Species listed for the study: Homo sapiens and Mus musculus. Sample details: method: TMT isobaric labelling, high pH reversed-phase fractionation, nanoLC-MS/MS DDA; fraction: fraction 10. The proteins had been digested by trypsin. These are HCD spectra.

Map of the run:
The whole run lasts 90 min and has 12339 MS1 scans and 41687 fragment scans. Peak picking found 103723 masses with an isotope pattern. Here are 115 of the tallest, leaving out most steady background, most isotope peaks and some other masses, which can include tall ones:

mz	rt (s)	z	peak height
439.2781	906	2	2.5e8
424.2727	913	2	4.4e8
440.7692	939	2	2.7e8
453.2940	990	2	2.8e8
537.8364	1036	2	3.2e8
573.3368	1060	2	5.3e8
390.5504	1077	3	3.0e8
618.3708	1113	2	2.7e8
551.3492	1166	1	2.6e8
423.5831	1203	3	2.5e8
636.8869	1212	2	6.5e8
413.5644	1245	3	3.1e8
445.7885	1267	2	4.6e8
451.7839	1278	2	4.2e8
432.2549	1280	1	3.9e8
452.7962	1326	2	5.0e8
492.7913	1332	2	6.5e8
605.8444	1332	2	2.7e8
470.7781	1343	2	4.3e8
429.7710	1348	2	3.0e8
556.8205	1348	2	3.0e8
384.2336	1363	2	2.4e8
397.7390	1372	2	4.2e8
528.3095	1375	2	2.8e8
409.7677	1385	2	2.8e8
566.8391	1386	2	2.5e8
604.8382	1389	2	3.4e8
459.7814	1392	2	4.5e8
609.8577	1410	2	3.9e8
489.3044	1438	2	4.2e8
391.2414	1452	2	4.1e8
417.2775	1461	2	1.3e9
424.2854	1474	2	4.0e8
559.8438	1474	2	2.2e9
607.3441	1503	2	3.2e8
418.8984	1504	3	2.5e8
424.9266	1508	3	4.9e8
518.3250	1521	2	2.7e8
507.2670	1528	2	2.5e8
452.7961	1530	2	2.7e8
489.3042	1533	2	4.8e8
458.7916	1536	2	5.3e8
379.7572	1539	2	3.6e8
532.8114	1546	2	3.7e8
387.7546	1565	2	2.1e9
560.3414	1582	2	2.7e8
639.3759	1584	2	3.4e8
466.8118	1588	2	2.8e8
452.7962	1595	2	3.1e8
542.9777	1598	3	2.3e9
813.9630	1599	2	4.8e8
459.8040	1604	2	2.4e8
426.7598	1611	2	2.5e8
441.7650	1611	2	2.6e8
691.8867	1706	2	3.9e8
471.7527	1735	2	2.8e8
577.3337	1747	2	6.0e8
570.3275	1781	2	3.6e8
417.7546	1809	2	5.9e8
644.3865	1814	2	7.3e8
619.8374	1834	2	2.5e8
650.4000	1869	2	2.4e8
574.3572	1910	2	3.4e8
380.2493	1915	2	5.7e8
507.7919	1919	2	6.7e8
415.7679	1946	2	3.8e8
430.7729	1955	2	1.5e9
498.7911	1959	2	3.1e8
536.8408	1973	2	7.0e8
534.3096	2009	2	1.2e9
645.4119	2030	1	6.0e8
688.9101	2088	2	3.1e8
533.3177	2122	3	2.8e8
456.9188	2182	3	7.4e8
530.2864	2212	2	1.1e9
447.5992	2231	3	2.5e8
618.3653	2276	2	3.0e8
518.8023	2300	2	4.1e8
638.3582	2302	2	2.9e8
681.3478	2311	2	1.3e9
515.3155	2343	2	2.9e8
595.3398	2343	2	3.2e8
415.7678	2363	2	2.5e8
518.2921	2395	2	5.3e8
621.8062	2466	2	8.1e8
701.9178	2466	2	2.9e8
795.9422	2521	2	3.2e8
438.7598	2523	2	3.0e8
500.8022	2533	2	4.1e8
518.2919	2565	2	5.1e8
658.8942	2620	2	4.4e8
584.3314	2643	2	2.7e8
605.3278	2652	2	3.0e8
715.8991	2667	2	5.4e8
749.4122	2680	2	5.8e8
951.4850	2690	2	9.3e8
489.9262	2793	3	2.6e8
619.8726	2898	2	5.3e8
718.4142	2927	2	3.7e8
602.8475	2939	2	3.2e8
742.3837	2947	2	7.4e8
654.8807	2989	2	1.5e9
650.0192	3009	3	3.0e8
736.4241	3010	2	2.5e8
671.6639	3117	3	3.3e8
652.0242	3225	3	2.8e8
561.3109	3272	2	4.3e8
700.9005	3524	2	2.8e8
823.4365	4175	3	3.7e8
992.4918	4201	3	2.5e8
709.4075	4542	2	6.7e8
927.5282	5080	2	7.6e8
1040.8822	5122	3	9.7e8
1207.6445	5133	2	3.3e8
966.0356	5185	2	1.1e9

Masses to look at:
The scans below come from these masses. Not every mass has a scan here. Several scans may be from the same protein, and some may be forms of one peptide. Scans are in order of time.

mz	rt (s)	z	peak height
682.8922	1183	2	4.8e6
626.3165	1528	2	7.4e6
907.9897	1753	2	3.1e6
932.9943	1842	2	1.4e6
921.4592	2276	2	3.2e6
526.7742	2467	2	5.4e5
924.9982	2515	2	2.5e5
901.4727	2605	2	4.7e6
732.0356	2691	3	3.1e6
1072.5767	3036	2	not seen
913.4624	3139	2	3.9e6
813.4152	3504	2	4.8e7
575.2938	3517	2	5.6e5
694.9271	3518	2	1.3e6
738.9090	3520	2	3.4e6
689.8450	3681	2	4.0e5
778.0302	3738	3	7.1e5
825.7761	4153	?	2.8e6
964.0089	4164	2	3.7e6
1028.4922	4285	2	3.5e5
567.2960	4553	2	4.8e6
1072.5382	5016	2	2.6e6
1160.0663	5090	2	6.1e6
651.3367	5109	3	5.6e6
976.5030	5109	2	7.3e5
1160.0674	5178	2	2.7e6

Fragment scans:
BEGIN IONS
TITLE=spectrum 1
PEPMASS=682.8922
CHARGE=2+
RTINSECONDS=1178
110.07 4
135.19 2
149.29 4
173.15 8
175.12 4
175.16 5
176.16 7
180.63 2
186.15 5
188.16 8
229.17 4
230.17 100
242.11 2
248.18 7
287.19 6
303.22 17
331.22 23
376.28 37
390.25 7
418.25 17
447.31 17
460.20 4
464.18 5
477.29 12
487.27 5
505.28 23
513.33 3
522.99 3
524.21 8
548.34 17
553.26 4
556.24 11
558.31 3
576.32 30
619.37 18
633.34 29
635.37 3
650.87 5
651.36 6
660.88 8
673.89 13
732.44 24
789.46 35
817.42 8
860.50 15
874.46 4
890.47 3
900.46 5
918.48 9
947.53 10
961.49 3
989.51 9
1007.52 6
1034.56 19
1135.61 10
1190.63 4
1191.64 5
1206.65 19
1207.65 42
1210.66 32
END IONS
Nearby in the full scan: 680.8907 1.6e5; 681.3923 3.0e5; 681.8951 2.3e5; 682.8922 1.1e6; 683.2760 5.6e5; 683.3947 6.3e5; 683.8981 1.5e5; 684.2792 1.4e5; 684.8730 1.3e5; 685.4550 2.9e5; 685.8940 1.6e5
Assignments: 376.28 [y(1)]; 447.31 [y(2)]; 732.44 [y(5)]; 789.46 [y(6)]; 860.50 [y(7)]; 947.53 [y(8)]; 1034.56 [y(9)]; 331.22 [b(1)]; 418.25 [b(2)]; 505.28 [b(3)]; 576.32 [b(4)]; 633.34 [b(5)]; 817.42 [b(7)]; 918.48 [b(8)]; 989.51 [b(9)]; 487.27 [b(3)-18]; 558.31 [b(4)-18]; 900.46 [b(8)-18]; 303.22 [a(1)]; 390.25 [a(2)]; 477.29 [a(3)]; 673.89 [parent-18^2+]; 242.11 [int. GPS]; 230.17 [tag ion]
Interpretation: [+229.1629]-TSSAGPSTAK[+229.1629], probability 0.99
From: Integrator complex subunit 12 (Ints12, Q9D168)

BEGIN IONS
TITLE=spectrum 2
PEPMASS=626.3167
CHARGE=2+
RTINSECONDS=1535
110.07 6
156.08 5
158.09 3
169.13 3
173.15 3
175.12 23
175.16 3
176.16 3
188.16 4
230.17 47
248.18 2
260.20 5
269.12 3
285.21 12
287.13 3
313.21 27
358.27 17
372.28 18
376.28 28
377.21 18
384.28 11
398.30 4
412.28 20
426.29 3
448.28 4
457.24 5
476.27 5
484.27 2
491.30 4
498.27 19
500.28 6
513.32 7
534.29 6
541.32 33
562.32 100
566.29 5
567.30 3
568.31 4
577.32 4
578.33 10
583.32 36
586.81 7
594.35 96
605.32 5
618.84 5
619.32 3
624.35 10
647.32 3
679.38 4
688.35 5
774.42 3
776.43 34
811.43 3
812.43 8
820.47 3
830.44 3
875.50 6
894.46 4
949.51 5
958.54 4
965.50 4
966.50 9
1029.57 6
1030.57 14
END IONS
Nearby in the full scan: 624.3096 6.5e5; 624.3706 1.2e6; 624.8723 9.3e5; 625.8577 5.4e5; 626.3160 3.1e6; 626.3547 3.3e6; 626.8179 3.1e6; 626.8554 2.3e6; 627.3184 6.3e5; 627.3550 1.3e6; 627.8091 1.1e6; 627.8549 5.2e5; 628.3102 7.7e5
Assignments: 175.12 [y(1)]; 500.28 [y(4)]; 647.32 [y(5)]; 377.21 [b(1)]; 605.32 [b(3)]; 158.09 [y(1)-17]; 287.13 [y(2)-17]; 583.32 [y(5)-64]; 811.43 [y(7)-64]; 426.29 [b(2)-64]; 541.32 [b(3)-64]; 688.35 [b(4)-64]; 577.32 [a(3)]; 230.17 [tag ion]
Interpretation: [+229.1629]-M[+15.9949]IDM[+15.9949]PVER, probability 0.90
From: RNA-binding protein with serine-rich domain 1 (Rnps1, Q99M28)

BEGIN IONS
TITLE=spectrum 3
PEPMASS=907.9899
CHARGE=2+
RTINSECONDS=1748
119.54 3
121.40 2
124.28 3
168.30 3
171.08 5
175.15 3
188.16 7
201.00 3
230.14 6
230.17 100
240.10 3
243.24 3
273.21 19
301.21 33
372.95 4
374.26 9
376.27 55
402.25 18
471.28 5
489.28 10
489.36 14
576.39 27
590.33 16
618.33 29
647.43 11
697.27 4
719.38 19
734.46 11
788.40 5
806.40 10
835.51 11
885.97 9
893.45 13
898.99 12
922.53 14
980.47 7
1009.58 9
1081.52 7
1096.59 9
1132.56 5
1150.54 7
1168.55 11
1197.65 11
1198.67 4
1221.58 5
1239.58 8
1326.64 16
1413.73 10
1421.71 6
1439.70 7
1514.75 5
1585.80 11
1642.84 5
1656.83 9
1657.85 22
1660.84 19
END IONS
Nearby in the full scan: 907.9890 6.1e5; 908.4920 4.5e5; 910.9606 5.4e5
Assignments: 376.27 [y(1)]; 489.36 [y(2)]; 576.39 [y(3)]; 647.43 [y(4)]; 734.46 [y(5)]; 835.51 [y(6)]; 922.53 [y(7)]; 1009.58 [y(8)]; 1096.59 [y(9)]; 1197.65 [y(10)]; 1413.73 [y(12)]; 301.21 [b(1)]; 402.25 [b(2)]; 489.28 [b(3)]; 618.33 [b(4)]; 719.38 [b(5)]; 806.40 [b(6)]; 893.45 [b(7)]; 980.47 [b(8)]; 1081.52 [b(9)]; 1168.55 [b(10)]; 1239.58 [b(11)]; 1326.64 [b(12)]; 1439.70 [b(13)]; 471.28 [b(3)-18]; 788.40 [b(6)-18]; 1150.54 [b(10)-18]; 1221.58 [b(11)-18]; 1421.71 [b(13)-18]; 273.21 [a(1)]; 374.26 [a(2)]; 590.33 [a(4)]; 898.99 [parent-18^2+]; 230.17 [tag ion]
Interpretation: [+229.1629]-ATSETSSSTSASLK[+229.1629], probability 0.99
From: Integrator complex subunit 12 (Ints12, Q9D168)

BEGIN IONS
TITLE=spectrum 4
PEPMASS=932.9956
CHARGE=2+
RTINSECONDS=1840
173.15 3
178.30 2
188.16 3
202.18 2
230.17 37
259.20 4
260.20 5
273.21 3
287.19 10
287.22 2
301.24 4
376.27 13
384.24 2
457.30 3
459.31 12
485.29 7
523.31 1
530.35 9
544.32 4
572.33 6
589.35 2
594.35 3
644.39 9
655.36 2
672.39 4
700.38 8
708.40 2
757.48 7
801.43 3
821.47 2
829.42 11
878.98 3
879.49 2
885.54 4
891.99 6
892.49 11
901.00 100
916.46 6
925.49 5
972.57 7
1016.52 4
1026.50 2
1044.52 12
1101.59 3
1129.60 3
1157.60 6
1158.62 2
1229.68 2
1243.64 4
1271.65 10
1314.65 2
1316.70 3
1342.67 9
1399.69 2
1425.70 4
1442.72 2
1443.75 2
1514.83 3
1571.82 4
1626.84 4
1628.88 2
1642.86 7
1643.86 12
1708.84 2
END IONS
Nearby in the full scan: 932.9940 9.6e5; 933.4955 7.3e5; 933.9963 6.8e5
Assignments: 376.27 [y(1)]; 523.31 [y(2)]; 594.35 [y(3)]; 821.47 [y(5)]; 287.19 [b(1)]; 384.24 [b(2)]; 485.29 [b(3)]; 572.33 [b(4)]; 700.38 [b(5)]; 829.42 [b(6)]; 916.46 [b(7)]; 1044.52 [b(8)]; 1157.60 [b(9)]; 1271.65 [b(10)]; 1342.67 [b(11)]; 459.31 [y(2)-64]; 530.35 [y(3)-64]; 644.39 [y(4)-64]; 757.48 [y(5)-64]; 885.54 [y(6)-64]; 972.57 [y(7)-64]; 1229.68 [y(9)-64]; 1316.70 [y(10)-64]; 1026.50 [b(8)-18]; 259.20 [a(1)]; 457.30 [a(3)]; 544.32 [a(4)]; 672.39 [a(5)]; 801.43 [a(6)]; 1016.52 [a(8)]; 1129.60 [a(9)]; 1243.64 [a(10)]; 901.00 [parent-64^2+]; 230.17 [tag ion]
Interpretation: [+229.1629]-GPTSQESQLNAM[+15.9949]K[+229.1629], probability 0.99
From: Integrator complex subunit 12 (Ints12, Q9D168)

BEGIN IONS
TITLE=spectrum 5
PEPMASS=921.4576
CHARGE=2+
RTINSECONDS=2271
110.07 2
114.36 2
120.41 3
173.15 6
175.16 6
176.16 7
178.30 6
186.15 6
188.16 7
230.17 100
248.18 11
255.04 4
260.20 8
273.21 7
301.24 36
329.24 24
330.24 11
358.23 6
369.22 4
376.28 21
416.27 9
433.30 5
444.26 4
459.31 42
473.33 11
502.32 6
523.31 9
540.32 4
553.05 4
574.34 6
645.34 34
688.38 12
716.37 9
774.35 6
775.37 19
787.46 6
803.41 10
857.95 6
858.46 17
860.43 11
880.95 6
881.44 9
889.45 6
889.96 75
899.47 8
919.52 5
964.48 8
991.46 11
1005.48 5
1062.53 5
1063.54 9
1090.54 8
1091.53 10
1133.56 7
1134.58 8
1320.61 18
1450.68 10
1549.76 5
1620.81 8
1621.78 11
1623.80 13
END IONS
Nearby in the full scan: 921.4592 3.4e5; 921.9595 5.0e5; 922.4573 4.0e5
Assignments: 376.28 [y(1)]; 523.31 [y(2)]; 329.24 [b(1)]; 416.27 [b(2)]; 645.34 [b(4)]; 716.37 [b(5)]; 803.41 [b(6)]; 860.43 [b(7)]; 991.46 [b(8)]; 1090.54 [b(9)]; 459.31 [y(2)-64]; 574.34 [y(3)-64]; 964.48 [y(6)-18]; 301.24 [a(1)]; 502.32 [a(3)]; 688.38 [a(5)]; 230.17 [tag ion]
Interpretation: [+229.1629]-VSNDASGMVNDM[+15.9949]K[+229.1629], probability 0.99
From: Nuclear pore complex protein Nup214 (Nup214, Q80U93)

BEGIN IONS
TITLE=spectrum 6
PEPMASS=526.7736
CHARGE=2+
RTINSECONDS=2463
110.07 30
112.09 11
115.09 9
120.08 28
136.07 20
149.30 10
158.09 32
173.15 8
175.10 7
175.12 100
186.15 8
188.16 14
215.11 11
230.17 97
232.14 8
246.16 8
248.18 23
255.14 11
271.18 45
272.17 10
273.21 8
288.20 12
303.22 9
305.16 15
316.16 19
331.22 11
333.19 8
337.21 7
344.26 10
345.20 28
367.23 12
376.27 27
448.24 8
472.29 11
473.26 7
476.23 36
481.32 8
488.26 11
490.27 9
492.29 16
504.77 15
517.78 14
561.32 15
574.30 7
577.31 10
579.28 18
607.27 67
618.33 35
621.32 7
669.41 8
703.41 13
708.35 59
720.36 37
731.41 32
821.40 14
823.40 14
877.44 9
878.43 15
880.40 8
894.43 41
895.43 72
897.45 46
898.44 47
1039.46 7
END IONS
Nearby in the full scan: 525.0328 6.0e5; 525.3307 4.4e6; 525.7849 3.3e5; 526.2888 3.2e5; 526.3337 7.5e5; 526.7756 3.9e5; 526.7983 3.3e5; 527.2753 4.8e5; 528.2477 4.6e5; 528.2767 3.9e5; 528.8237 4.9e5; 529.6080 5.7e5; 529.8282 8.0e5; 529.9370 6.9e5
Assignments: 175.12 [y(1)]; 232.14 [y(2)]; 333.19 [y(3)]; 577.31 [y(5)]; 708.35 [y(6)]; 345.20 [b(1)]; 476.23 [b(2)]; 607.27 [b(3)]; 720.36 [b(4)]; 821.40 [b(5)]; 878.43 [b(6)]; 158.09 [y(1)-17]; 215.11 [y(2)-17]; 316.16 [y(3)-17]; 448.24 [a(2)]; 579.28 [a(3)]; 112.09 [immonium R-17]; 230.17 [tag ion]
Interpretation: [+229.1629]-DMMLTGR, probability 0.99
From: Trifunctional enzyme subunit alpha, mitochondrial (Hadha, Q8BMS1)

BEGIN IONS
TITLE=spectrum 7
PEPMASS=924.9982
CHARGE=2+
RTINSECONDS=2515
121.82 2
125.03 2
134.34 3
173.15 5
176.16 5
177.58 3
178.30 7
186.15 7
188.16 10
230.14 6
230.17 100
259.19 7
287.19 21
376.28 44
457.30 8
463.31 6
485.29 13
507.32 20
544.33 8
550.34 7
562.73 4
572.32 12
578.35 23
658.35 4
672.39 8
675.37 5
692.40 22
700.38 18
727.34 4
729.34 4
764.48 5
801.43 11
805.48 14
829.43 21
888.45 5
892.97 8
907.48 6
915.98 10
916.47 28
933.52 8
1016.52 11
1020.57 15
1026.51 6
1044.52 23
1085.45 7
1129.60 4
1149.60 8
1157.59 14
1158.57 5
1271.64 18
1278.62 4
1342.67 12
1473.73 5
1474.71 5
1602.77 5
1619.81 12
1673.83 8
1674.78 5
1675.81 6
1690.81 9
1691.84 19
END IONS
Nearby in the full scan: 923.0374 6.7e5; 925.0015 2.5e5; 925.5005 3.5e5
Compared with scan 4, the neutral mass is about 15.99 Da lighter. Shared peaks include that scan's b(5), b(6), b(7), b(8), b(9), b(10), b(11) and y(1). Moved by the same mass: scan 4's y(2) to 507.32, y(3) to 578.35, y(5) to 805.48.
Assignments: 376.28 [y(1)]; 507.32 [y(2)]; 578.35 [y(3)]; 692.40 [y(4)]; 805.48 [y(5)]; 1020.57 [y(7)]; 1149.60 [y(8)]; 287.19 [b(1)]; 485.29 [b(3)]; 572.32 [b(4)]; 700.38 [b(5)]; 829.43 [b(6)]; 916.47 [b(7)]; 1044.52 [b(8)]; 1157.59 [b(9)]; 1271.64 [b(10)]; 1342.67 [b(11)]; 1473.73 [b(12)]; 675.37 [y(4)-17]; 1026.51 [b(8)-18]; 259.19 [a(1)]; 457.30 [a(3)]; 544.33 [a(4)]; 672.39 [a(5)]; 801.43 [a(6)]; 1016.52 [a(8)]; 1129.60 [a(9)]; 915.98 [parent-18^2+]; 230.17 [tag ion]
Interpretation: [+229.1629]-GPTSQESQLNAMK[+229.1629], probability 0.99
From: Integrator complex subunit 12 (Ints12, Q9D168)

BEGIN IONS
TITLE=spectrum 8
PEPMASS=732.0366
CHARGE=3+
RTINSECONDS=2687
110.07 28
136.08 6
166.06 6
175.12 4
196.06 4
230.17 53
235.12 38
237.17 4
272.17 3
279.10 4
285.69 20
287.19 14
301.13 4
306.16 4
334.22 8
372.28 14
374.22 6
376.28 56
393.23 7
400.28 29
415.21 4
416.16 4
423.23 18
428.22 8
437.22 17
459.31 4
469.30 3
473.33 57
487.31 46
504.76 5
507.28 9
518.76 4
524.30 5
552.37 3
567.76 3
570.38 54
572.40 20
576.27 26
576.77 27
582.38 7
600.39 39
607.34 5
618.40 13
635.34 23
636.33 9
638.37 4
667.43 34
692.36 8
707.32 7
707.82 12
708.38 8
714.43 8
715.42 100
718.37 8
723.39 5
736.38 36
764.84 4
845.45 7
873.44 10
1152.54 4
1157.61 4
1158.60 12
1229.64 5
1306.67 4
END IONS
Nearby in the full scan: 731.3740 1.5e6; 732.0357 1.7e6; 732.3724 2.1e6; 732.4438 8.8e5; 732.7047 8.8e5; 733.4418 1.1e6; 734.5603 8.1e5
Assignments: 376.28 [y(1)]; 473.33 [y(2)]; 237.17 [y(2)^2+]; 570.38 [y(3)]; 285.69 [y(3)^2+]; 667.43 [y(4)]; 334.22 [y(4)^2+]; 1158.60 [y(8)]; 393.23 [b(1)]; 507.28 [b(2)]; 635.34 [b(3)]; 736.38 [b(4)]; 873.44 [b(5)]; 437.22 [b(5)^2+]; 518.76 [b(6)^2+]; 576.27 [b(7)^2+]; 707.32 [b(9)^2+]; 552.37 [y(3)-18]; 718.37 [b(4)-18]; 428.22 [b(5)-18^2+]; 567.76 [b(7)-17^2+]; 607.34 [a(3)]; 708.38 [a(4)]; 845.45 [a(5)]; 279.10 [int. YD]; 301.13 [int. HY]; 416.16 [int. HYD]; 110.07 [immonium H]; 136.08 [immonium Y]; 230.17 [tag ion]; 576.77 [b(7)^2+ M+1]
Interpretation: [+229.1629]-YNQTHYDFDNPPPK[+229.1629], probability 0.99
From: Splicing factor Cactin (Cactin, Q9CS00)

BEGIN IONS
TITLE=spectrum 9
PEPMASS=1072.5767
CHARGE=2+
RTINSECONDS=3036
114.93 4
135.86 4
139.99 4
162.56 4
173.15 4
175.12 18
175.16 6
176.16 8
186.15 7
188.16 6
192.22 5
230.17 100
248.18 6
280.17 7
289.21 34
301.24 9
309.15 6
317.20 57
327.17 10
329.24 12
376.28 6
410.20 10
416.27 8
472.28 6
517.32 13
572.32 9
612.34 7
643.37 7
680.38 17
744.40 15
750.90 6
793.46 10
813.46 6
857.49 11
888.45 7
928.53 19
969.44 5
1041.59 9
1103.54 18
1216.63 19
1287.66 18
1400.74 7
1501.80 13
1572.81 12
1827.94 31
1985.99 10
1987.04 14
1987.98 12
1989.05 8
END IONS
Assignments: 175.12 [y(1)]; 888.45 [y(7)]; 1103.54 [y(9)]; 1216.63 [y(10)]; 1287.66 [y(11)]; 1400.74 [y(12)]; 1501.80 [y(13)]; 1572.81 [y(14)]; 1827.94 [y(17)]; 317.20 [b(1)]; 572.32 [b(4)]; 643.37 [b(5)]; 744.40 [b(6)]; 857.49 [b(7)]; 928.53 [b(8)]; 1041.59 [b(9)]; 289.21 [a(1)]; 327.17 [int. PGTA]; 230.17 [tag ion]
Interpretation: [+229.1629]-SPGTATLALSQQQSLQER, probability 0.99
From: Splicing factor Cactin (Cactin, Q9CS00)

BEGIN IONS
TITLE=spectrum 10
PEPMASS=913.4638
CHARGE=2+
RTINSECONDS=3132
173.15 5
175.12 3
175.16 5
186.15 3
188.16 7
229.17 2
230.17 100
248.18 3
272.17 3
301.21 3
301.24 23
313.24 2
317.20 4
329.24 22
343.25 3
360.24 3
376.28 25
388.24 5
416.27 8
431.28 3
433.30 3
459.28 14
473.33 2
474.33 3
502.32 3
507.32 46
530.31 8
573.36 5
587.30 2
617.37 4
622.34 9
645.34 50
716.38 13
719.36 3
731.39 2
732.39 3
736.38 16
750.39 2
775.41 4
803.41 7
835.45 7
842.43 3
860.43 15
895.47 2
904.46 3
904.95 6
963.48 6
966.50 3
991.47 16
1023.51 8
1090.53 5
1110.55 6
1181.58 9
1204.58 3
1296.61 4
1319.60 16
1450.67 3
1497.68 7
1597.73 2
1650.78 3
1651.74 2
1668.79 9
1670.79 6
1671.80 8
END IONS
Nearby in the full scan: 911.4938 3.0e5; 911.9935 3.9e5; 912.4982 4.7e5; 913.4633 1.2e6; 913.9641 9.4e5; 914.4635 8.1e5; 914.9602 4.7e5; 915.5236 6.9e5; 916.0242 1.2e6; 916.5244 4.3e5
Against scan 5, the neutral mass is about 15.99 Da lighter. The peaks in common include that scan's b(2), b(4), b(5), b(6), b(7), b(8), b(9) and y(1). Moved by the same mass: scan 5's y(2) to 507.32.
Assignments: 376.28 [y(1)]; 507.32 [y(2)]; 622.34 [y(3)]; 736.38 [y(4)]; 835.45 [y(5)]; 966.50 [y(6)]; 1023.51 [y(7)]; 1110.55 [y(8)]; 1181.58 [y(9)]; 1296.61 [y(10)]; 1497.68 [y(12)]; 329.24 [b(1)]; 416.27 [b(2)]; 530.31 [b(3)]; 645.34 [b(4)]; 716.38 [b(5)]; 803.41 [b(6)]; 860.43 [b(7)]; 991.47 [b(8)]; 1090.53 [b(9)]; 1204.58 [b(10)]; 1319.60 [b(11)]; 719.36 [y(4)-17]; 842.43 [b(7)-18]; 301.24 [a(1)]; 502.32 [a(3)]; 775.41 [a(6)]; 963.48 [a(8)]; 904.46 [parent-18^2+]; 904.95 [parent-17^2+]; 230.17 [tag ion]
Interpretation: [+229.1629]-VSNDASGMVNDMK[+229.1629], probability 0.99
From: Nuclear pore complex protein Nup214 (Nup214, Q80U93)

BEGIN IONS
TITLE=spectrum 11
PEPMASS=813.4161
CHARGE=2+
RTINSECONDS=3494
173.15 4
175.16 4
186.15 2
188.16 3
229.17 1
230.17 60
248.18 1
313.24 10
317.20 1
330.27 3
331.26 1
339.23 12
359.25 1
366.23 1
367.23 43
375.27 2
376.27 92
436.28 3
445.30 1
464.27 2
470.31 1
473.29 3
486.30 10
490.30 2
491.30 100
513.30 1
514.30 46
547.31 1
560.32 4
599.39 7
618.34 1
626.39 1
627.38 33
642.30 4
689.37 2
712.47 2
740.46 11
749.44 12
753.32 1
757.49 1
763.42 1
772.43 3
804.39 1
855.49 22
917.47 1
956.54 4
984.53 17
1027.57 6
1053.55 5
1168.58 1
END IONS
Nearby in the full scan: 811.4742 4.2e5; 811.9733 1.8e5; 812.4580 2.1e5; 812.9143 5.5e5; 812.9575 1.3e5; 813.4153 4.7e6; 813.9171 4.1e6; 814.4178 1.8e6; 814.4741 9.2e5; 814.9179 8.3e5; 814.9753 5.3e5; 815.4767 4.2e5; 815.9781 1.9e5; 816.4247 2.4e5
Assignments: 376.27 [y(1)]; 491.30 [y(2)]; 642.30 [y(3)]; 367.23 [b(1)]; 514.30 [b(2)]; 627.38 [b(3)]; 740.46 [b(4)]; 855.49 [b(5)]; 984.53 [b(6)]; 359.25 [y(1)-17]; 473.29 [y(2)-18]; 753.32 [y(4)-18]; 339.23 [a(1)]; 486.30 [a(2)]; 599.39 [a(3)]; 712.47 [a(4)]; 956.54 [a(6)]; 230.17 [tag ion]
Interpretation: [+229.1629]-HFILDEC[+47.9847]DK[+229.1629], probability 0.90
From: Spliceosome RNA helicase Ddx39b (Ddx39b, Q9Z1N5)

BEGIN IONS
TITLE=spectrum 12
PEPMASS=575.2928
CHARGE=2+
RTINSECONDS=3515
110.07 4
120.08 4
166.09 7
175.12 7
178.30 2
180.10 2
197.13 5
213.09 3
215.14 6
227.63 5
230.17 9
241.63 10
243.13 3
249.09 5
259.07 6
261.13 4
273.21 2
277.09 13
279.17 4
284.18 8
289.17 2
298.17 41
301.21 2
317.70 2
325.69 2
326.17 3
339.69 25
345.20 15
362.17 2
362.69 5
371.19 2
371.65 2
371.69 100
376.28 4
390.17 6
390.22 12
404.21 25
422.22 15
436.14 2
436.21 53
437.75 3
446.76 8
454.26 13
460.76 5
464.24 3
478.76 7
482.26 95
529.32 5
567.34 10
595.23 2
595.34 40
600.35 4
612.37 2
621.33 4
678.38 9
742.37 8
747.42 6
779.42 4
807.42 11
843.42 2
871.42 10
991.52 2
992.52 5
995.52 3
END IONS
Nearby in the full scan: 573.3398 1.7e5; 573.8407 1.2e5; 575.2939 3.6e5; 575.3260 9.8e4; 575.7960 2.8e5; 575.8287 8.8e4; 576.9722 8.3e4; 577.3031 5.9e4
Assignments: 166.09 [y(1)]; 279.17 [y(2)]; 345.20 [b(1)]; 482.26 [b(2)]; 595.34 [b(3)]; 742.37 [b(4)]; 371.69 [b(4)^2+]; 871.42 [b(5)]; 436.21 [b(5)^2+]; 464.24 [b(2)-18]; 678.38 [b(4)-64]; 362.69 [b(4)-18^2+]; 807.42 [b(5)-64]; 454.26 [a(2)]; 567.34 [a(3)]; 843.42 [a(5)]; 215.14 [int. EI-28]; 243.13 [int. EI]; 249.09 [int. M[+15.9949]E-28]; 259.07 [int. M[+15.9949]E-18]; 261.13 [int. IM[+15.9949]]; 277.09 [int. M[+15.9949]E]; 390.17 [int. IM[+15.9949]E]; 110.07 [immonium H]; 120.08 [immonium F]; 230.17 [tag ion]
Interpretation: [+229.1629]-DHIM[+15.9949]EIF, probability 0.99
From: RNA-binding protein with serine-rich domain 1 (Rnps1, Q99M28)

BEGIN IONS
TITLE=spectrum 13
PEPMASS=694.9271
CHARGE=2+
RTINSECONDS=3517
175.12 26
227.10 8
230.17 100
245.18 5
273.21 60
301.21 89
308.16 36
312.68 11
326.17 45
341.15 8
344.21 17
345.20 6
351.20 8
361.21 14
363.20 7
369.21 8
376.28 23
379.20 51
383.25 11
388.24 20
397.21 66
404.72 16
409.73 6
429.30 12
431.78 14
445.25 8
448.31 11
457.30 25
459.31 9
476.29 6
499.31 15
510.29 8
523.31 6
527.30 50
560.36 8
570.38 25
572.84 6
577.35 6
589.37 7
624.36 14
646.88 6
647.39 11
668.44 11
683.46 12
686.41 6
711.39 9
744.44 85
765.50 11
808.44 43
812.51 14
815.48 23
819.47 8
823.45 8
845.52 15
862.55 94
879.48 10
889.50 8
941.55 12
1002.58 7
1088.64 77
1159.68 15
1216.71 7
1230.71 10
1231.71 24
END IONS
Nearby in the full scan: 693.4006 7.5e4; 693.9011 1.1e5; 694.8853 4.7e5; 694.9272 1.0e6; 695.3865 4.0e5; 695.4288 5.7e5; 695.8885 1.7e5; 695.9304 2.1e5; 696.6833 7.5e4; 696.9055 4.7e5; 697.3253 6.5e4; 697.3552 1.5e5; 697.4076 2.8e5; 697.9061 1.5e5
Assignments: 175.12 [y(1)]; 668.44 [y(6)]; 765.50 [y(7)]; 383.25 [y(7)^2+]; 862.55 [y(8)]; 431.78 [y(8)^2+]; 1088.64 [y(10)]; 301.21 [b(1)]; 527.30 [b(3)]; 624.36 [b(4)]; 889.50 [b(7)]; 1002.58 [b(8)]; 845.52 [y(8)-17]; 273.21 [a(1)]; 499.31 [a(3)]; 686.41 [parent-17^2+]; 363.20 [int. PPPA]; 476.29 [int. PPPAL]; 589.37 [int. PPPALI]; 230.17 [tag ion]
Interpretation: [+229.1629]-APEPPPALIVR, probability 0.99
From: 3'-5' RNA helicase YTHDC2 (Ythdc2, B2RR83)

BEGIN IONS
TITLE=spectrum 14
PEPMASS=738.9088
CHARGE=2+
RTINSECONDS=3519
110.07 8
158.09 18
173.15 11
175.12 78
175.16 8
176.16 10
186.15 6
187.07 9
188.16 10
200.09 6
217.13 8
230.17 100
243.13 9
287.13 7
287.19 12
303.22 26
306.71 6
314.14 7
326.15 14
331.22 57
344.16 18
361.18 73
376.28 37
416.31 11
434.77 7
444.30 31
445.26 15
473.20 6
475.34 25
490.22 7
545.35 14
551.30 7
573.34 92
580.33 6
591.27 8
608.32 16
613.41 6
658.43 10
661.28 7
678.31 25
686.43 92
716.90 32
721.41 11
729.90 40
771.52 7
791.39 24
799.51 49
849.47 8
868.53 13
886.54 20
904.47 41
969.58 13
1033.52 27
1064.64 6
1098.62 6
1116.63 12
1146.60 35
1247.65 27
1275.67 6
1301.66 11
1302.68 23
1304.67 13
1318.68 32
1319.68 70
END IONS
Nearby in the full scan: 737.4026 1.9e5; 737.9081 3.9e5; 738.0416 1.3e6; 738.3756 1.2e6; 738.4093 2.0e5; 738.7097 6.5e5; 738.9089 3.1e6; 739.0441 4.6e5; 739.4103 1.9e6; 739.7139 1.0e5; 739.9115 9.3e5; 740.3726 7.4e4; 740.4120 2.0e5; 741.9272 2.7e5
Assignments: 175.12 [y(1)]; 361.18 [y(3)]; 490.22 [y(4)]; 591.27 [y(5)]; 678.31 [y(6)]; 791.39 [y(7)]; 904.47 [y(8)]; 1033.52 [y(9)]; 1146.60 [y(10)]; 331.22 [b(1)]; 444.30 [b(2)]; 573.34 [b(3)]; 686.43 [b(4)]; 799.51 [b(5)]; 886.54 [b(6)]; 1116.63 [b(8)]; 158.09 [y(1)-17]; 287.13 [y(2)-17]; 344.16 [y(3)-17]; 473.20 [y(4)-17]; 661.28 [y(6)-17]; 868.53 [b(6)-18]; 969.58 [b(7)-18]; 1098.62 [b(8)-18]; 303.22 [a(1)]; 416.31 [a(2)]; 545.35 [a(3)]; 658.43 [a(4)]; 771.52 [a(5)]; 729.90 [parent-18^2+]; 187.07 [int. EG]; 243.13 [int. LE]; 230.17 [tag ion]
Interpretation: [+229.1629]-TLELISTEGER, probability 0.99
From: Nuclear pore complex protein Nup214 (Nup214, Q80U93)

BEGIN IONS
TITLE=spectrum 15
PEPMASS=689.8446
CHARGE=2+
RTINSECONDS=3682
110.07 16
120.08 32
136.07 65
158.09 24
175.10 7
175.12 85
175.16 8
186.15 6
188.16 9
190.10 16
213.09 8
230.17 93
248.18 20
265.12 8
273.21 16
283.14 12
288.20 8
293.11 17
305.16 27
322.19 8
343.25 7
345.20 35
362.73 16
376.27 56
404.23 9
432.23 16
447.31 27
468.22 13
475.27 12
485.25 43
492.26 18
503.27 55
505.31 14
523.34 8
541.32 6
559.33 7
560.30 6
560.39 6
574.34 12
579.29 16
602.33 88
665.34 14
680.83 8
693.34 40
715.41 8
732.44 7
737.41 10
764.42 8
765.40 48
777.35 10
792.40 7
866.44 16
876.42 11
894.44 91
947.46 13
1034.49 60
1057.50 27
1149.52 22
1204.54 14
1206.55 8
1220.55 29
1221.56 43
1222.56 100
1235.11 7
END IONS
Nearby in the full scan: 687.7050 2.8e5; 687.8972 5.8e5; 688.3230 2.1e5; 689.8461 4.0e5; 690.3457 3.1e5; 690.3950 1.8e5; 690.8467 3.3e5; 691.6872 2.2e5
Assignments: 175.12 [y(1)]; 322.19 [y(2)]; 485.25 [y(3)]; 777.35 [y(5)]; 876.42 [y(6)]; 947.46 [y(7)]; 1034.49 [y(8)]; 345.20 [b(1)]; 432.23 [b(2)]; 503.27 [b(3)]; 602.33 [b(4)]; 765.40 [b(5)]; 894.44 [b(6)]; 1057.50 [b(7)]; 158.09 [y(1)-17]; 305.16 [y(2)-17]; 468.22 [y(3)-17]; 404.23 [a(2)]; 475.27 [a(3)]; 574.34 [a(4)]; 866.44 [a(6)]; 680.83 [parent-18^2+]; 265.12 [int. YE-28]; 293.11 [int. YE]; 120.08 [immonium F]; 136.07 [immonium Y]; 230.17 [tag ion]
Interpretation: [+229.1629]-DSAVYEYFR, probability 0.99
From: Glutamate receptor ionotropic, delta-1 (Grid1, Q61627)

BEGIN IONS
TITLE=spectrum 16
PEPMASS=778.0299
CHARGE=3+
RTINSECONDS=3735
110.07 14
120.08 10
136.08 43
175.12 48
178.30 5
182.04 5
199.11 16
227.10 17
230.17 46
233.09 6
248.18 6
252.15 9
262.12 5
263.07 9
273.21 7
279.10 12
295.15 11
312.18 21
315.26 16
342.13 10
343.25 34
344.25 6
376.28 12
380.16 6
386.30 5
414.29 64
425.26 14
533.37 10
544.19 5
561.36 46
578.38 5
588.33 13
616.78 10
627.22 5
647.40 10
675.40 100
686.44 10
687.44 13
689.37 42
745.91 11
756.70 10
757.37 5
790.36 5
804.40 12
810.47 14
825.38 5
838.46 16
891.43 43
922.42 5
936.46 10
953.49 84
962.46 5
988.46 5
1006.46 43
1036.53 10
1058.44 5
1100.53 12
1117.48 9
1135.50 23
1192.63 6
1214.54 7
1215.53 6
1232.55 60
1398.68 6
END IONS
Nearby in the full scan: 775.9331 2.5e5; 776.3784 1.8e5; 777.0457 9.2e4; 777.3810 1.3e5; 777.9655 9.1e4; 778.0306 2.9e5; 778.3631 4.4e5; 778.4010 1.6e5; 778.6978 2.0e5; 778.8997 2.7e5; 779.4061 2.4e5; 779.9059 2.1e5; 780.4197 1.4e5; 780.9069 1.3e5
Assignments: 175.12 [y(1)]; 312.18 [y(2)]; 425.26 [y(3)]; 588.33 [y(4)]; 689.37 [y(5)]; 804.40 [y(6)]; 891.43 [y(7)]; 1006.46 [y(8)]; 1135.50 [y(9)]; 1232.55 [y(10)]; 616.78 [y(10)^2+]; 343.25 [b(1)]; 414.29 [b(2)]; 561.36 [b(3)]; 675.40 [b(4)]; 838.46 [b(5)]; 953.49 [b(6)]; 1100.53 [b(7)]; 295.15 [y(2)-17]; 1117.48 [y(9)-18]; 1214.54 [y(10)-18]; 1215.53 [y(10)-17]; 936.46 [b(6)-17]; 1036.53 [b(7)-64]; 315.26 [a(1)]; 386.30 [a(2)]; 533.37 [a(3)]; 810.47 [a(5)]; 756.70 [parent-64^3+]; 199.11 [int. PE-28]; 227.10 [int. PE]; 262.12 [int. FN]; 263.07 [int. DM[+15.9949]]; 279.10 [int. YD]; 342.13 [int. PED]; 544.19 [int. PEDSD]; 110.07 [immonium H]; 120.08 [immonium F]; 136.08 [immonium Y]; 230.17 [tag ion]
Interpretation: [+229.1629]-IAFNYDM[+15.9949]PEDSDTYLHR, probability 0.99
From: Spliceosome RNA helicase Ddx39b (Ddx39b, Q9Z1N5)

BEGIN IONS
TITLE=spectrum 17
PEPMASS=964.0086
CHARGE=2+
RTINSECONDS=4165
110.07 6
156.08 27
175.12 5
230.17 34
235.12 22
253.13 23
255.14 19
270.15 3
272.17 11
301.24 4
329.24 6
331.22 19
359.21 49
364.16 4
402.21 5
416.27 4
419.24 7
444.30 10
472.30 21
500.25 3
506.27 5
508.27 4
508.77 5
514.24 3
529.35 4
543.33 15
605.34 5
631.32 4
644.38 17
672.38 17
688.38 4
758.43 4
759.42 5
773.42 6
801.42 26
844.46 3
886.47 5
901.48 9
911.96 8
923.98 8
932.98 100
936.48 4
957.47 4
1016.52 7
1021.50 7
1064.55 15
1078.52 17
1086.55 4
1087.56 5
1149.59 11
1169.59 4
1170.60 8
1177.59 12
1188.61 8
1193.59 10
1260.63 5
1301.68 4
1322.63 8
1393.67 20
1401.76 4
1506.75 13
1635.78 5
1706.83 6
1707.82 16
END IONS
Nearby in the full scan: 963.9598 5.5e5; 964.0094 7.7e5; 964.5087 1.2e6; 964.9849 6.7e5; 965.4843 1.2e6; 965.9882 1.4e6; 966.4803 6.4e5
Assignments: 156.08 [y(1)]; 253.13 [y(2)]; 1169.59 [y(10)]; 329.24 [b(1)]; 416.27 [b(2)]; 529.35 [b(3)]; 644.38 [b(4)]; 758.43 [b(5)]; 886.47 [b(6)]; 235.12 [y(2)-18]; 364.16 [y(3)-17]; 301.24 [a(1)]; 110.07 [immonium H]; 230.17 [tag ion]
Interpretation: [+229.1629]-VSLDNQEATIVFQPH, probability 0.99
From: Copper-transporting ATPase 1 (Atp7a, Q64430)

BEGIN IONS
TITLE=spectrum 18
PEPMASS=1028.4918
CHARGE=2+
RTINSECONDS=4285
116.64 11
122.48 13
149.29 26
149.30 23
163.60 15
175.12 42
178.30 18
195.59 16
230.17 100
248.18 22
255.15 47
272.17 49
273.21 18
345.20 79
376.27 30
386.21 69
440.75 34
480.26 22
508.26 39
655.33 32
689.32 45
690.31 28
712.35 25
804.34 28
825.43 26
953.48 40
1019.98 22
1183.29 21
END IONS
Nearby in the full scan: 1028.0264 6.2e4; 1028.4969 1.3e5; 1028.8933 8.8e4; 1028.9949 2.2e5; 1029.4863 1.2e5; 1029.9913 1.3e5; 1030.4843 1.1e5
Assignments: 175.12 [y(1)]; 272.17 [y(2)]; 386.21 [y(3)]; 689.32 [y(6)]; 804.34 [y(7)]; 345.20 [b(1)]; 508.26 [b(2)]; 655.33 [b(3)]; 712.35 [b(4)]; 825.43 [b(5)]; 953.48 [b(6)]; 255.15 [y(2)-17]; 1019.98 [parent-17^2+]; 230.17 [tag ion]
Interpretation: [+229.1629]-DYFGLQLADDSTDNPR, probability 0.99
From: Tyrosine-protein phosphatase non-receptor type 4 (Ptpn4, Q9WU22)

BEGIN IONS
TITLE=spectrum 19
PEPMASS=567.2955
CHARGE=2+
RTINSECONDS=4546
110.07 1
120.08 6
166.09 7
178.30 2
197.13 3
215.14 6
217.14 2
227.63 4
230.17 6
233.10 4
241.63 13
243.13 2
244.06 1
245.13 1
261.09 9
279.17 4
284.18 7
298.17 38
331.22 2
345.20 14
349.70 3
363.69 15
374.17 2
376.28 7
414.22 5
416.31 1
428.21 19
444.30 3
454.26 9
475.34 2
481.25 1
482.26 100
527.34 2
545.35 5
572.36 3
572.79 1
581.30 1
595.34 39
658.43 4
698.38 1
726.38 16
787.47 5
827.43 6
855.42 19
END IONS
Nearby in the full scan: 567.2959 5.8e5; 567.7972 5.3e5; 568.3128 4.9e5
Against scan 12, this peptide measures about 15.99 Da lighter. Recurring here: scan 12's b(1), b(2), b(3), y(1) and y(2). Moved by the same mass, divided by the ion's charge: that scan's b(4) to 726.38, b(4)^2+ to 363.69, b(5) to 855.42, b(5)^2+ to 428.21.
Assignments: 166.09 [y(1)]; 279.17 [y(2)]; 345.20 [b(1)]; 482.26 [b(2)]; 595.34 [b(3)]; 726.38 [b(4)]; 363.69 [b(4)^2+]; 855.42 [b(5)]; 428.21 [b(5)^2+]; 454.26 [a(2)]; 698.38 [a(4)]; 827.43 [a(5)]; 215.14 [int. EI-28]; 217.14 [int. IM-28]; 233.10 [int. ME-28]; 243.13 [int. EI]; 245.13 [int. IM]; 261.09 [int. ME]; 374.17 [int. IME]; 110.07 [immonium H]; 120.08 [immonium F]; 230.17 [tag ion]
Interpretation: [+229.1629]-DHIMEIF, probability 0.99
From: RNA-binding protein with serine-rich domain 1 (Rnps1, Q99M28)

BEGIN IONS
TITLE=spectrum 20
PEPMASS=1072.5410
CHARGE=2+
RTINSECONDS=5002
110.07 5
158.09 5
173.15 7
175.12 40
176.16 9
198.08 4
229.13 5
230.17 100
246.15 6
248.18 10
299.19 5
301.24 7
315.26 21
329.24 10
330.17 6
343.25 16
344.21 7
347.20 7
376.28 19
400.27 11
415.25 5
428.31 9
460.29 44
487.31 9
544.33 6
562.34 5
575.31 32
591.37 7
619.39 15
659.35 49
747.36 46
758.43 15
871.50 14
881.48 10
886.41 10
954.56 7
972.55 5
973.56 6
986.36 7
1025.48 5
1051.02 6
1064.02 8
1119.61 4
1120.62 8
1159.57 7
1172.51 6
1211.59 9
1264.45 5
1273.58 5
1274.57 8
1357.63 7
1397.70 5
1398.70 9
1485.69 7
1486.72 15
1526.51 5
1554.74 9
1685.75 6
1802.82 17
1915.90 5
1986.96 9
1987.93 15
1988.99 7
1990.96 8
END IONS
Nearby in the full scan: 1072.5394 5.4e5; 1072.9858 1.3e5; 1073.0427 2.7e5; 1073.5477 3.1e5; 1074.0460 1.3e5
Assignments: 175.12 [y(1)]; 246.15 [y(2)]; 347.20 [y(3)]; 460.29 [y(4)]; 575.31 [y(5)]; 747.36 [y(7)]; 1172.51 [y(10)]; 1273.58 [y(11)]; 343.25 [b(1)]; 400.27 [b(2)]; 487.31 [b(3)]; 544.33 [b(4)]; 659.35 [b(5)]; 758.43 [b(6)]; 871.50 [b(7)]; 972.55 [b(8)]; 1119.61 [b(9)]; 1397.70 [b(11)]; 158.09 [y(1)-17]; 229.13 [y(2)-17]; 330.17 [y(3)-17]; 315.26 [a(1)]; 1064.02 [parent-17^2+]; 230.17 [tag ion]; 973.56 [b(8) M+1]; 1274.57 [y(11) M+1]
Interpretation: [+229.1629]-IGSGDVLTFYDGDDLTAR, probability 0.99
From: Seizure protein 6 (Sez6, Q7TSK2)

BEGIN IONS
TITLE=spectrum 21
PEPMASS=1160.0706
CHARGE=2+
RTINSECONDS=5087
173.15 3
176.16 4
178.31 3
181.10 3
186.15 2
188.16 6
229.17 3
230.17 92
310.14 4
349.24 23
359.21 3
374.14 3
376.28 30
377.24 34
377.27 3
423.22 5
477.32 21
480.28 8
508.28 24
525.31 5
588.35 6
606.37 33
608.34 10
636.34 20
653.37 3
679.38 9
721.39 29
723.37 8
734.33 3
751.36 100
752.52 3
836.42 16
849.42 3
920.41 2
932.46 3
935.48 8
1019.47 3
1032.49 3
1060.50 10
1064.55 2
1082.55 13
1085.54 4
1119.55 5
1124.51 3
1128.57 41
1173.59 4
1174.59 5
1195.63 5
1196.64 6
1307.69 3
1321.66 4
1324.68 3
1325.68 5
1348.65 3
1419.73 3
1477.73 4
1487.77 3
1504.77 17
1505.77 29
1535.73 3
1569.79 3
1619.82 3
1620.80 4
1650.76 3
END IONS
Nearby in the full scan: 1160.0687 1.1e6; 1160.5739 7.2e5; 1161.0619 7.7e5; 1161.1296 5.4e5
Assignments: 376.28 [y(1)]; 477.32 [y(2)]; 606.37 [y(3)]; 721.39 [y(4)]; 836.42 [y(5)]; 935.48 [y(6)]; 1082.55 [y(7)]; 1195.63 [y(8)]; 1324.68 [y(9)]; 377.24 [b(1)]; 508.28 [b(2)]; 636.34 [b(3)]; 751.36 [b(4)]; 588.35 [y(3)-18]; 1064.55 [y(7)-18]; 1504.77 [y(11)-64]; 734.33 [b(4)-17]; 1060.50 [b(7)-64]; 1173.59 [b(8)-64]; 349.24 [a(1)]; 480.28 [a(2)]; 608.34 [a(3)]; 723.37 [a(4)]; 374.14 [int. PM[+15.9949]E]; 230.17 [tag ion]; 1174.59 [b(8)-64 M+1]; 1196.64 [y(8) M+1]; 1325.68 [y(9) M+1]; 1505.77 [y(11)-64 M+1]
Interpretation: [+229.1629]-FMQDPM[+15.9949]EIFVDDETK[+229.1629], probability 0.99
From: Spliceosome RNA helicase Ddx39b (Ddx39b, Q9Z1N5)

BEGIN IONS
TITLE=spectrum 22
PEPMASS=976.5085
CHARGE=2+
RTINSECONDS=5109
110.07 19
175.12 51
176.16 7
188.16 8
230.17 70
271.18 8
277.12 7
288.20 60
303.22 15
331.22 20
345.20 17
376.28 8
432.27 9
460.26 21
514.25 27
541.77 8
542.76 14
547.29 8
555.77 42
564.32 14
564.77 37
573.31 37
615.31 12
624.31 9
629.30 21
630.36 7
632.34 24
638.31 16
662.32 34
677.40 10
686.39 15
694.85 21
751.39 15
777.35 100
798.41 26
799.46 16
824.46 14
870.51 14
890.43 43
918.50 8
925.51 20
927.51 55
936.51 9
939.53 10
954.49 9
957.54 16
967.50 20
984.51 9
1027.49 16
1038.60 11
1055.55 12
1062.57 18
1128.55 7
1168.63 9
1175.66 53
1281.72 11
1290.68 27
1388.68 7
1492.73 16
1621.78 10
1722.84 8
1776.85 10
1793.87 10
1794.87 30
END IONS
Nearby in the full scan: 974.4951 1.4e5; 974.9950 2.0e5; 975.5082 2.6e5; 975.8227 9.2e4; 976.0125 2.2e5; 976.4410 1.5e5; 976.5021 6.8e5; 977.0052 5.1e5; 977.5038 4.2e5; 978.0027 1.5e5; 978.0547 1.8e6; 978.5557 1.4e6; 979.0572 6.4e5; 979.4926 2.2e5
Assignments: 175.12 [y(1)]; 288.20 [y(2)]; 564.32 [y(4)]; 677.40 [y(5)]; 824.46 [y(6)]; 925.51 [y(7)]; 1062.57 [y(8)]; 1175.66 [y(9)]; 1290.68 [y(10)]; 1492.73 [y(12)]; 1621.78 [y(13)]; 331.22 [b(1)]; 460.26 [b(2)]; 547.29 [b(3)]; 662.32 [b(4)]; 777.35 [b(5)]; 890.43 [b(6)]; 1027.49 [b(7)]; 514.25 [b(7)^2+]; 1128.55 [b(8)]; 564.77 [b(8)^2+]; 638.31 [b(9)^2+]; 1388.68 [b(10)]; 694.85 [b(10)^2+]; 271.18 [y(2)-17]; 555.77 [b(8)-18^2+]; 629.30 [b(9)-18^2+]; 303.22 [a(1)]; 432.27 [a(2)]; 967.50 [parent-18^2+]; 277.12 [int. FE]; 110.07 [immonium H]; 230.17 [tag ion]
Interpretation: [+229.1629]-TESDDLHTFLFEIR, probability 0.90
From: Nuclear pore complex protein Nup214 (Nup214, Q80U93)

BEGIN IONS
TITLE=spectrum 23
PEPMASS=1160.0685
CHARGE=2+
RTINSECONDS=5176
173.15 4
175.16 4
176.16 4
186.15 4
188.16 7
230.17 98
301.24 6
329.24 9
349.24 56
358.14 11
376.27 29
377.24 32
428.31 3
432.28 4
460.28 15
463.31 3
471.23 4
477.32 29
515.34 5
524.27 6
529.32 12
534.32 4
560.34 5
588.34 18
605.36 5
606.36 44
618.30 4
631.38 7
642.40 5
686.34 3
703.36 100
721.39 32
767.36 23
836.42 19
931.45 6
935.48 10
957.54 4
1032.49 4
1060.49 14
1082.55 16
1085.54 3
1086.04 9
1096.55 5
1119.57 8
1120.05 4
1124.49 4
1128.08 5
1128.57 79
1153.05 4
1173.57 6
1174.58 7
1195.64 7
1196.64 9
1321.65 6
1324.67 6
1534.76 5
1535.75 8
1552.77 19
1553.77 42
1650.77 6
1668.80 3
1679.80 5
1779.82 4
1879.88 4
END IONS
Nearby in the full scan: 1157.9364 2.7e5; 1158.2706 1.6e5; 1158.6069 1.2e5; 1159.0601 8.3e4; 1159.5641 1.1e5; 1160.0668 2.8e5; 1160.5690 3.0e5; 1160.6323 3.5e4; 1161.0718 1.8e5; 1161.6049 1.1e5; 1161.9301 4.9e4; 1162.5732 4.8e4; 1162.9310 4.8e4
Same precursor as scan 21. A modification may sit on another residue here, which would move the fragments between the two sites. The peaks in common include scan 21's y(1), y(2), y(3), y(4), y(5), y(6), y(7) and y(8).
Assignments: 376.27 [y(1)]; 477.32 [y(2)]; 606.36 [y(3)]; 721.39 [y(4)]; 836.42 [y(5)]; 935.48 [y(6)]; 1082.55 [y(7)]; 1195.64 [y(8)]; 1552.77 [y(11)]; 377.24 [b(1)]; 524.27 [b(2)]; 767.36 [b(4)]; 1124.49 [b(7)]; 1534.76 [y(11)-18]; 1535.75 [y(11)-17]; 1650.77 [y(12)-17]; 460.28 [b(2)-64]; 703.36 [b(4)-64]; 931.45 [b(6)-64]; 1060.49 [b(7)-64]; 1173.57 [b(8)-64]; 349.24 [a(1)]; 358.14 [int. PME]; 471.23 [int. PMEI]; 230.17 [tag ion]; 1174.58 [b(8)-64 M+1]; 1196.64 [y(8) M+1]
Interpretation: [+229.1629]-FM[+15.9949]QDPMEIFVDDETK[+229.1629], probability 0.99
From: Spliceosome RNA helicase Ddx39b (Ddx39b, Q9Z1N5)

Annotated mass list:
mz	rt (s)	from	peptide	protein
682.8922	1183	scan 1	[+229.1629]-TSSAGPSTAK[+229.1629]	Ints12
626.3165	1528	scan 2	[+229.1629]-M[+15.9949]IDM[+15.9949]PVER	Rnps1
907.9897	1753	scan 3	[+229.1629]-ATSETSSSTSASLK[+229.1629]	Ints12
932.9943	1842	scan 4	[+229.1629]-GPTSQESQLNAM[+15.9949]K[+229.1629]	Ints12
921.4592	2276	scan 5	[+229.1629]-VSNDASGMVNDM[+15.9949]K[+229.1629]	Nup214
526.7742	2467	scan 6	[+229.1629]-DMMLTGR	Hadha
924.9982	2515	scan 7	[+229.1629]-GPTSQESQLNAMK[+229.1629]	Ints12
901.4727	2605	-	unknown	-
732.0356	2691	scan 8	[+229.1629]-YNQTHYDFDNPPPK[+229.1629]	Cactin
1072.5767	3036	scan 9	[+229.1629]-SPGTATLALSQQQSLQER	Cactin
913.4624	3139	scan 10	[+229.1629]-VSNDASGMVNDMK[+229.1629]	Nup214
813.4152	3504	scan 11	[+229.1629]-HFILDEC[+47.9847]DK[+229.1629]	Ddx39b
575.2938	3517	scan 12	[+229.1629]-DHIM[+15.9949]EIF	Rnps1
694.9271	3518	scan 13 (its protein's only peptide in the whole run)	[+229.1629]-APEPPPALIVR	Ythdc2 (rests on one peptide)
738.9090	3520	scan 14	[+229.1629]-TLELISTEGER	Nup214
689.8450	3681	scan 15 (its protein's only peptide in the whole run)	[+229.1629]-DSAVYEYFR	Grid1 (rests on one peptide)
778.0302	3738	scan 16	[+229.1629]-IAFNYDM[+15.9949]PEDSDTYLHR	Ddx39b
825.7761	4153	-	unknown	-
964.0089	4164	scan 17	[+229.1629]-VSLDNQEATIVFQPH	Atp7a
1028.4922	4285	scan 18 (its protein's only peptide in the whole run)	[+229.1629]-DYFGLQLADDSTDNPR	Ptpn4 (rests on one peptide)
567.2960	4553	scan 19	[+229.1629]-DHIMEIF	Rnps1
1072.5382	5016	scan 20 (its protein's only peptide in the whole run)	[+229.1629]-IGSGDVLTFYDGDDLTAR	Sez6 (rests on one peptide)
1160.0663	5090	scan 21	[+229.1629]-FMQDPM[+15.9949]EIFVDDETK[+229.1629]	Ddx39b
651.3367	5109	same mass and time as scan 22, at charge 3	[+229.1629]-TESDDLHTFLFEIR	Nup214
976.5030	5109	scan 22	[+229.1629]-TESDDLHTFLFEIR	Nup214
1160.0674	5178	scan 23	[+229.1629]-FM[+15.9949]QDPMEIFVDDETK[+229.1629]	Ddx39b

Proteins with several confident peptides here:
- Scans 1, 3, 4 and 7: 3 peptides of Integrator complex subunit 12 (Ints12, Q9D168). These scans cover residues 299-308 and 419-445 of its 461 residues.
- Scans 2, 12 and 19: 2 peptides of RNA-binding protein with serine-rich domain 1 (Rnps1, Q99M28). These scans cover residues 175-181 and 189-196 of its 305 residues.
- Scans 5, 10, 14 and 22: 3 peptides of Nuclear pore complex protein Nup214 (Nup214, Q80U93). These scans cover residues 144-156, 416-426 and 736-749 of its 2085 residues.
- Scans 8 and 9: 2 peptides of Splicing factor Cactin (Cactin, Q9CS00). These scans cover residues 148-165 and 672-685 of its 772 residues.
- Scans 11, 16, 21 and 23: 3 peptides of Spliceosome RNA helicase Ddx39b (Ddx39b, Q9Z1N5). These scans cover residues 192-200, 242-256 and 358-374 of its 428 residues.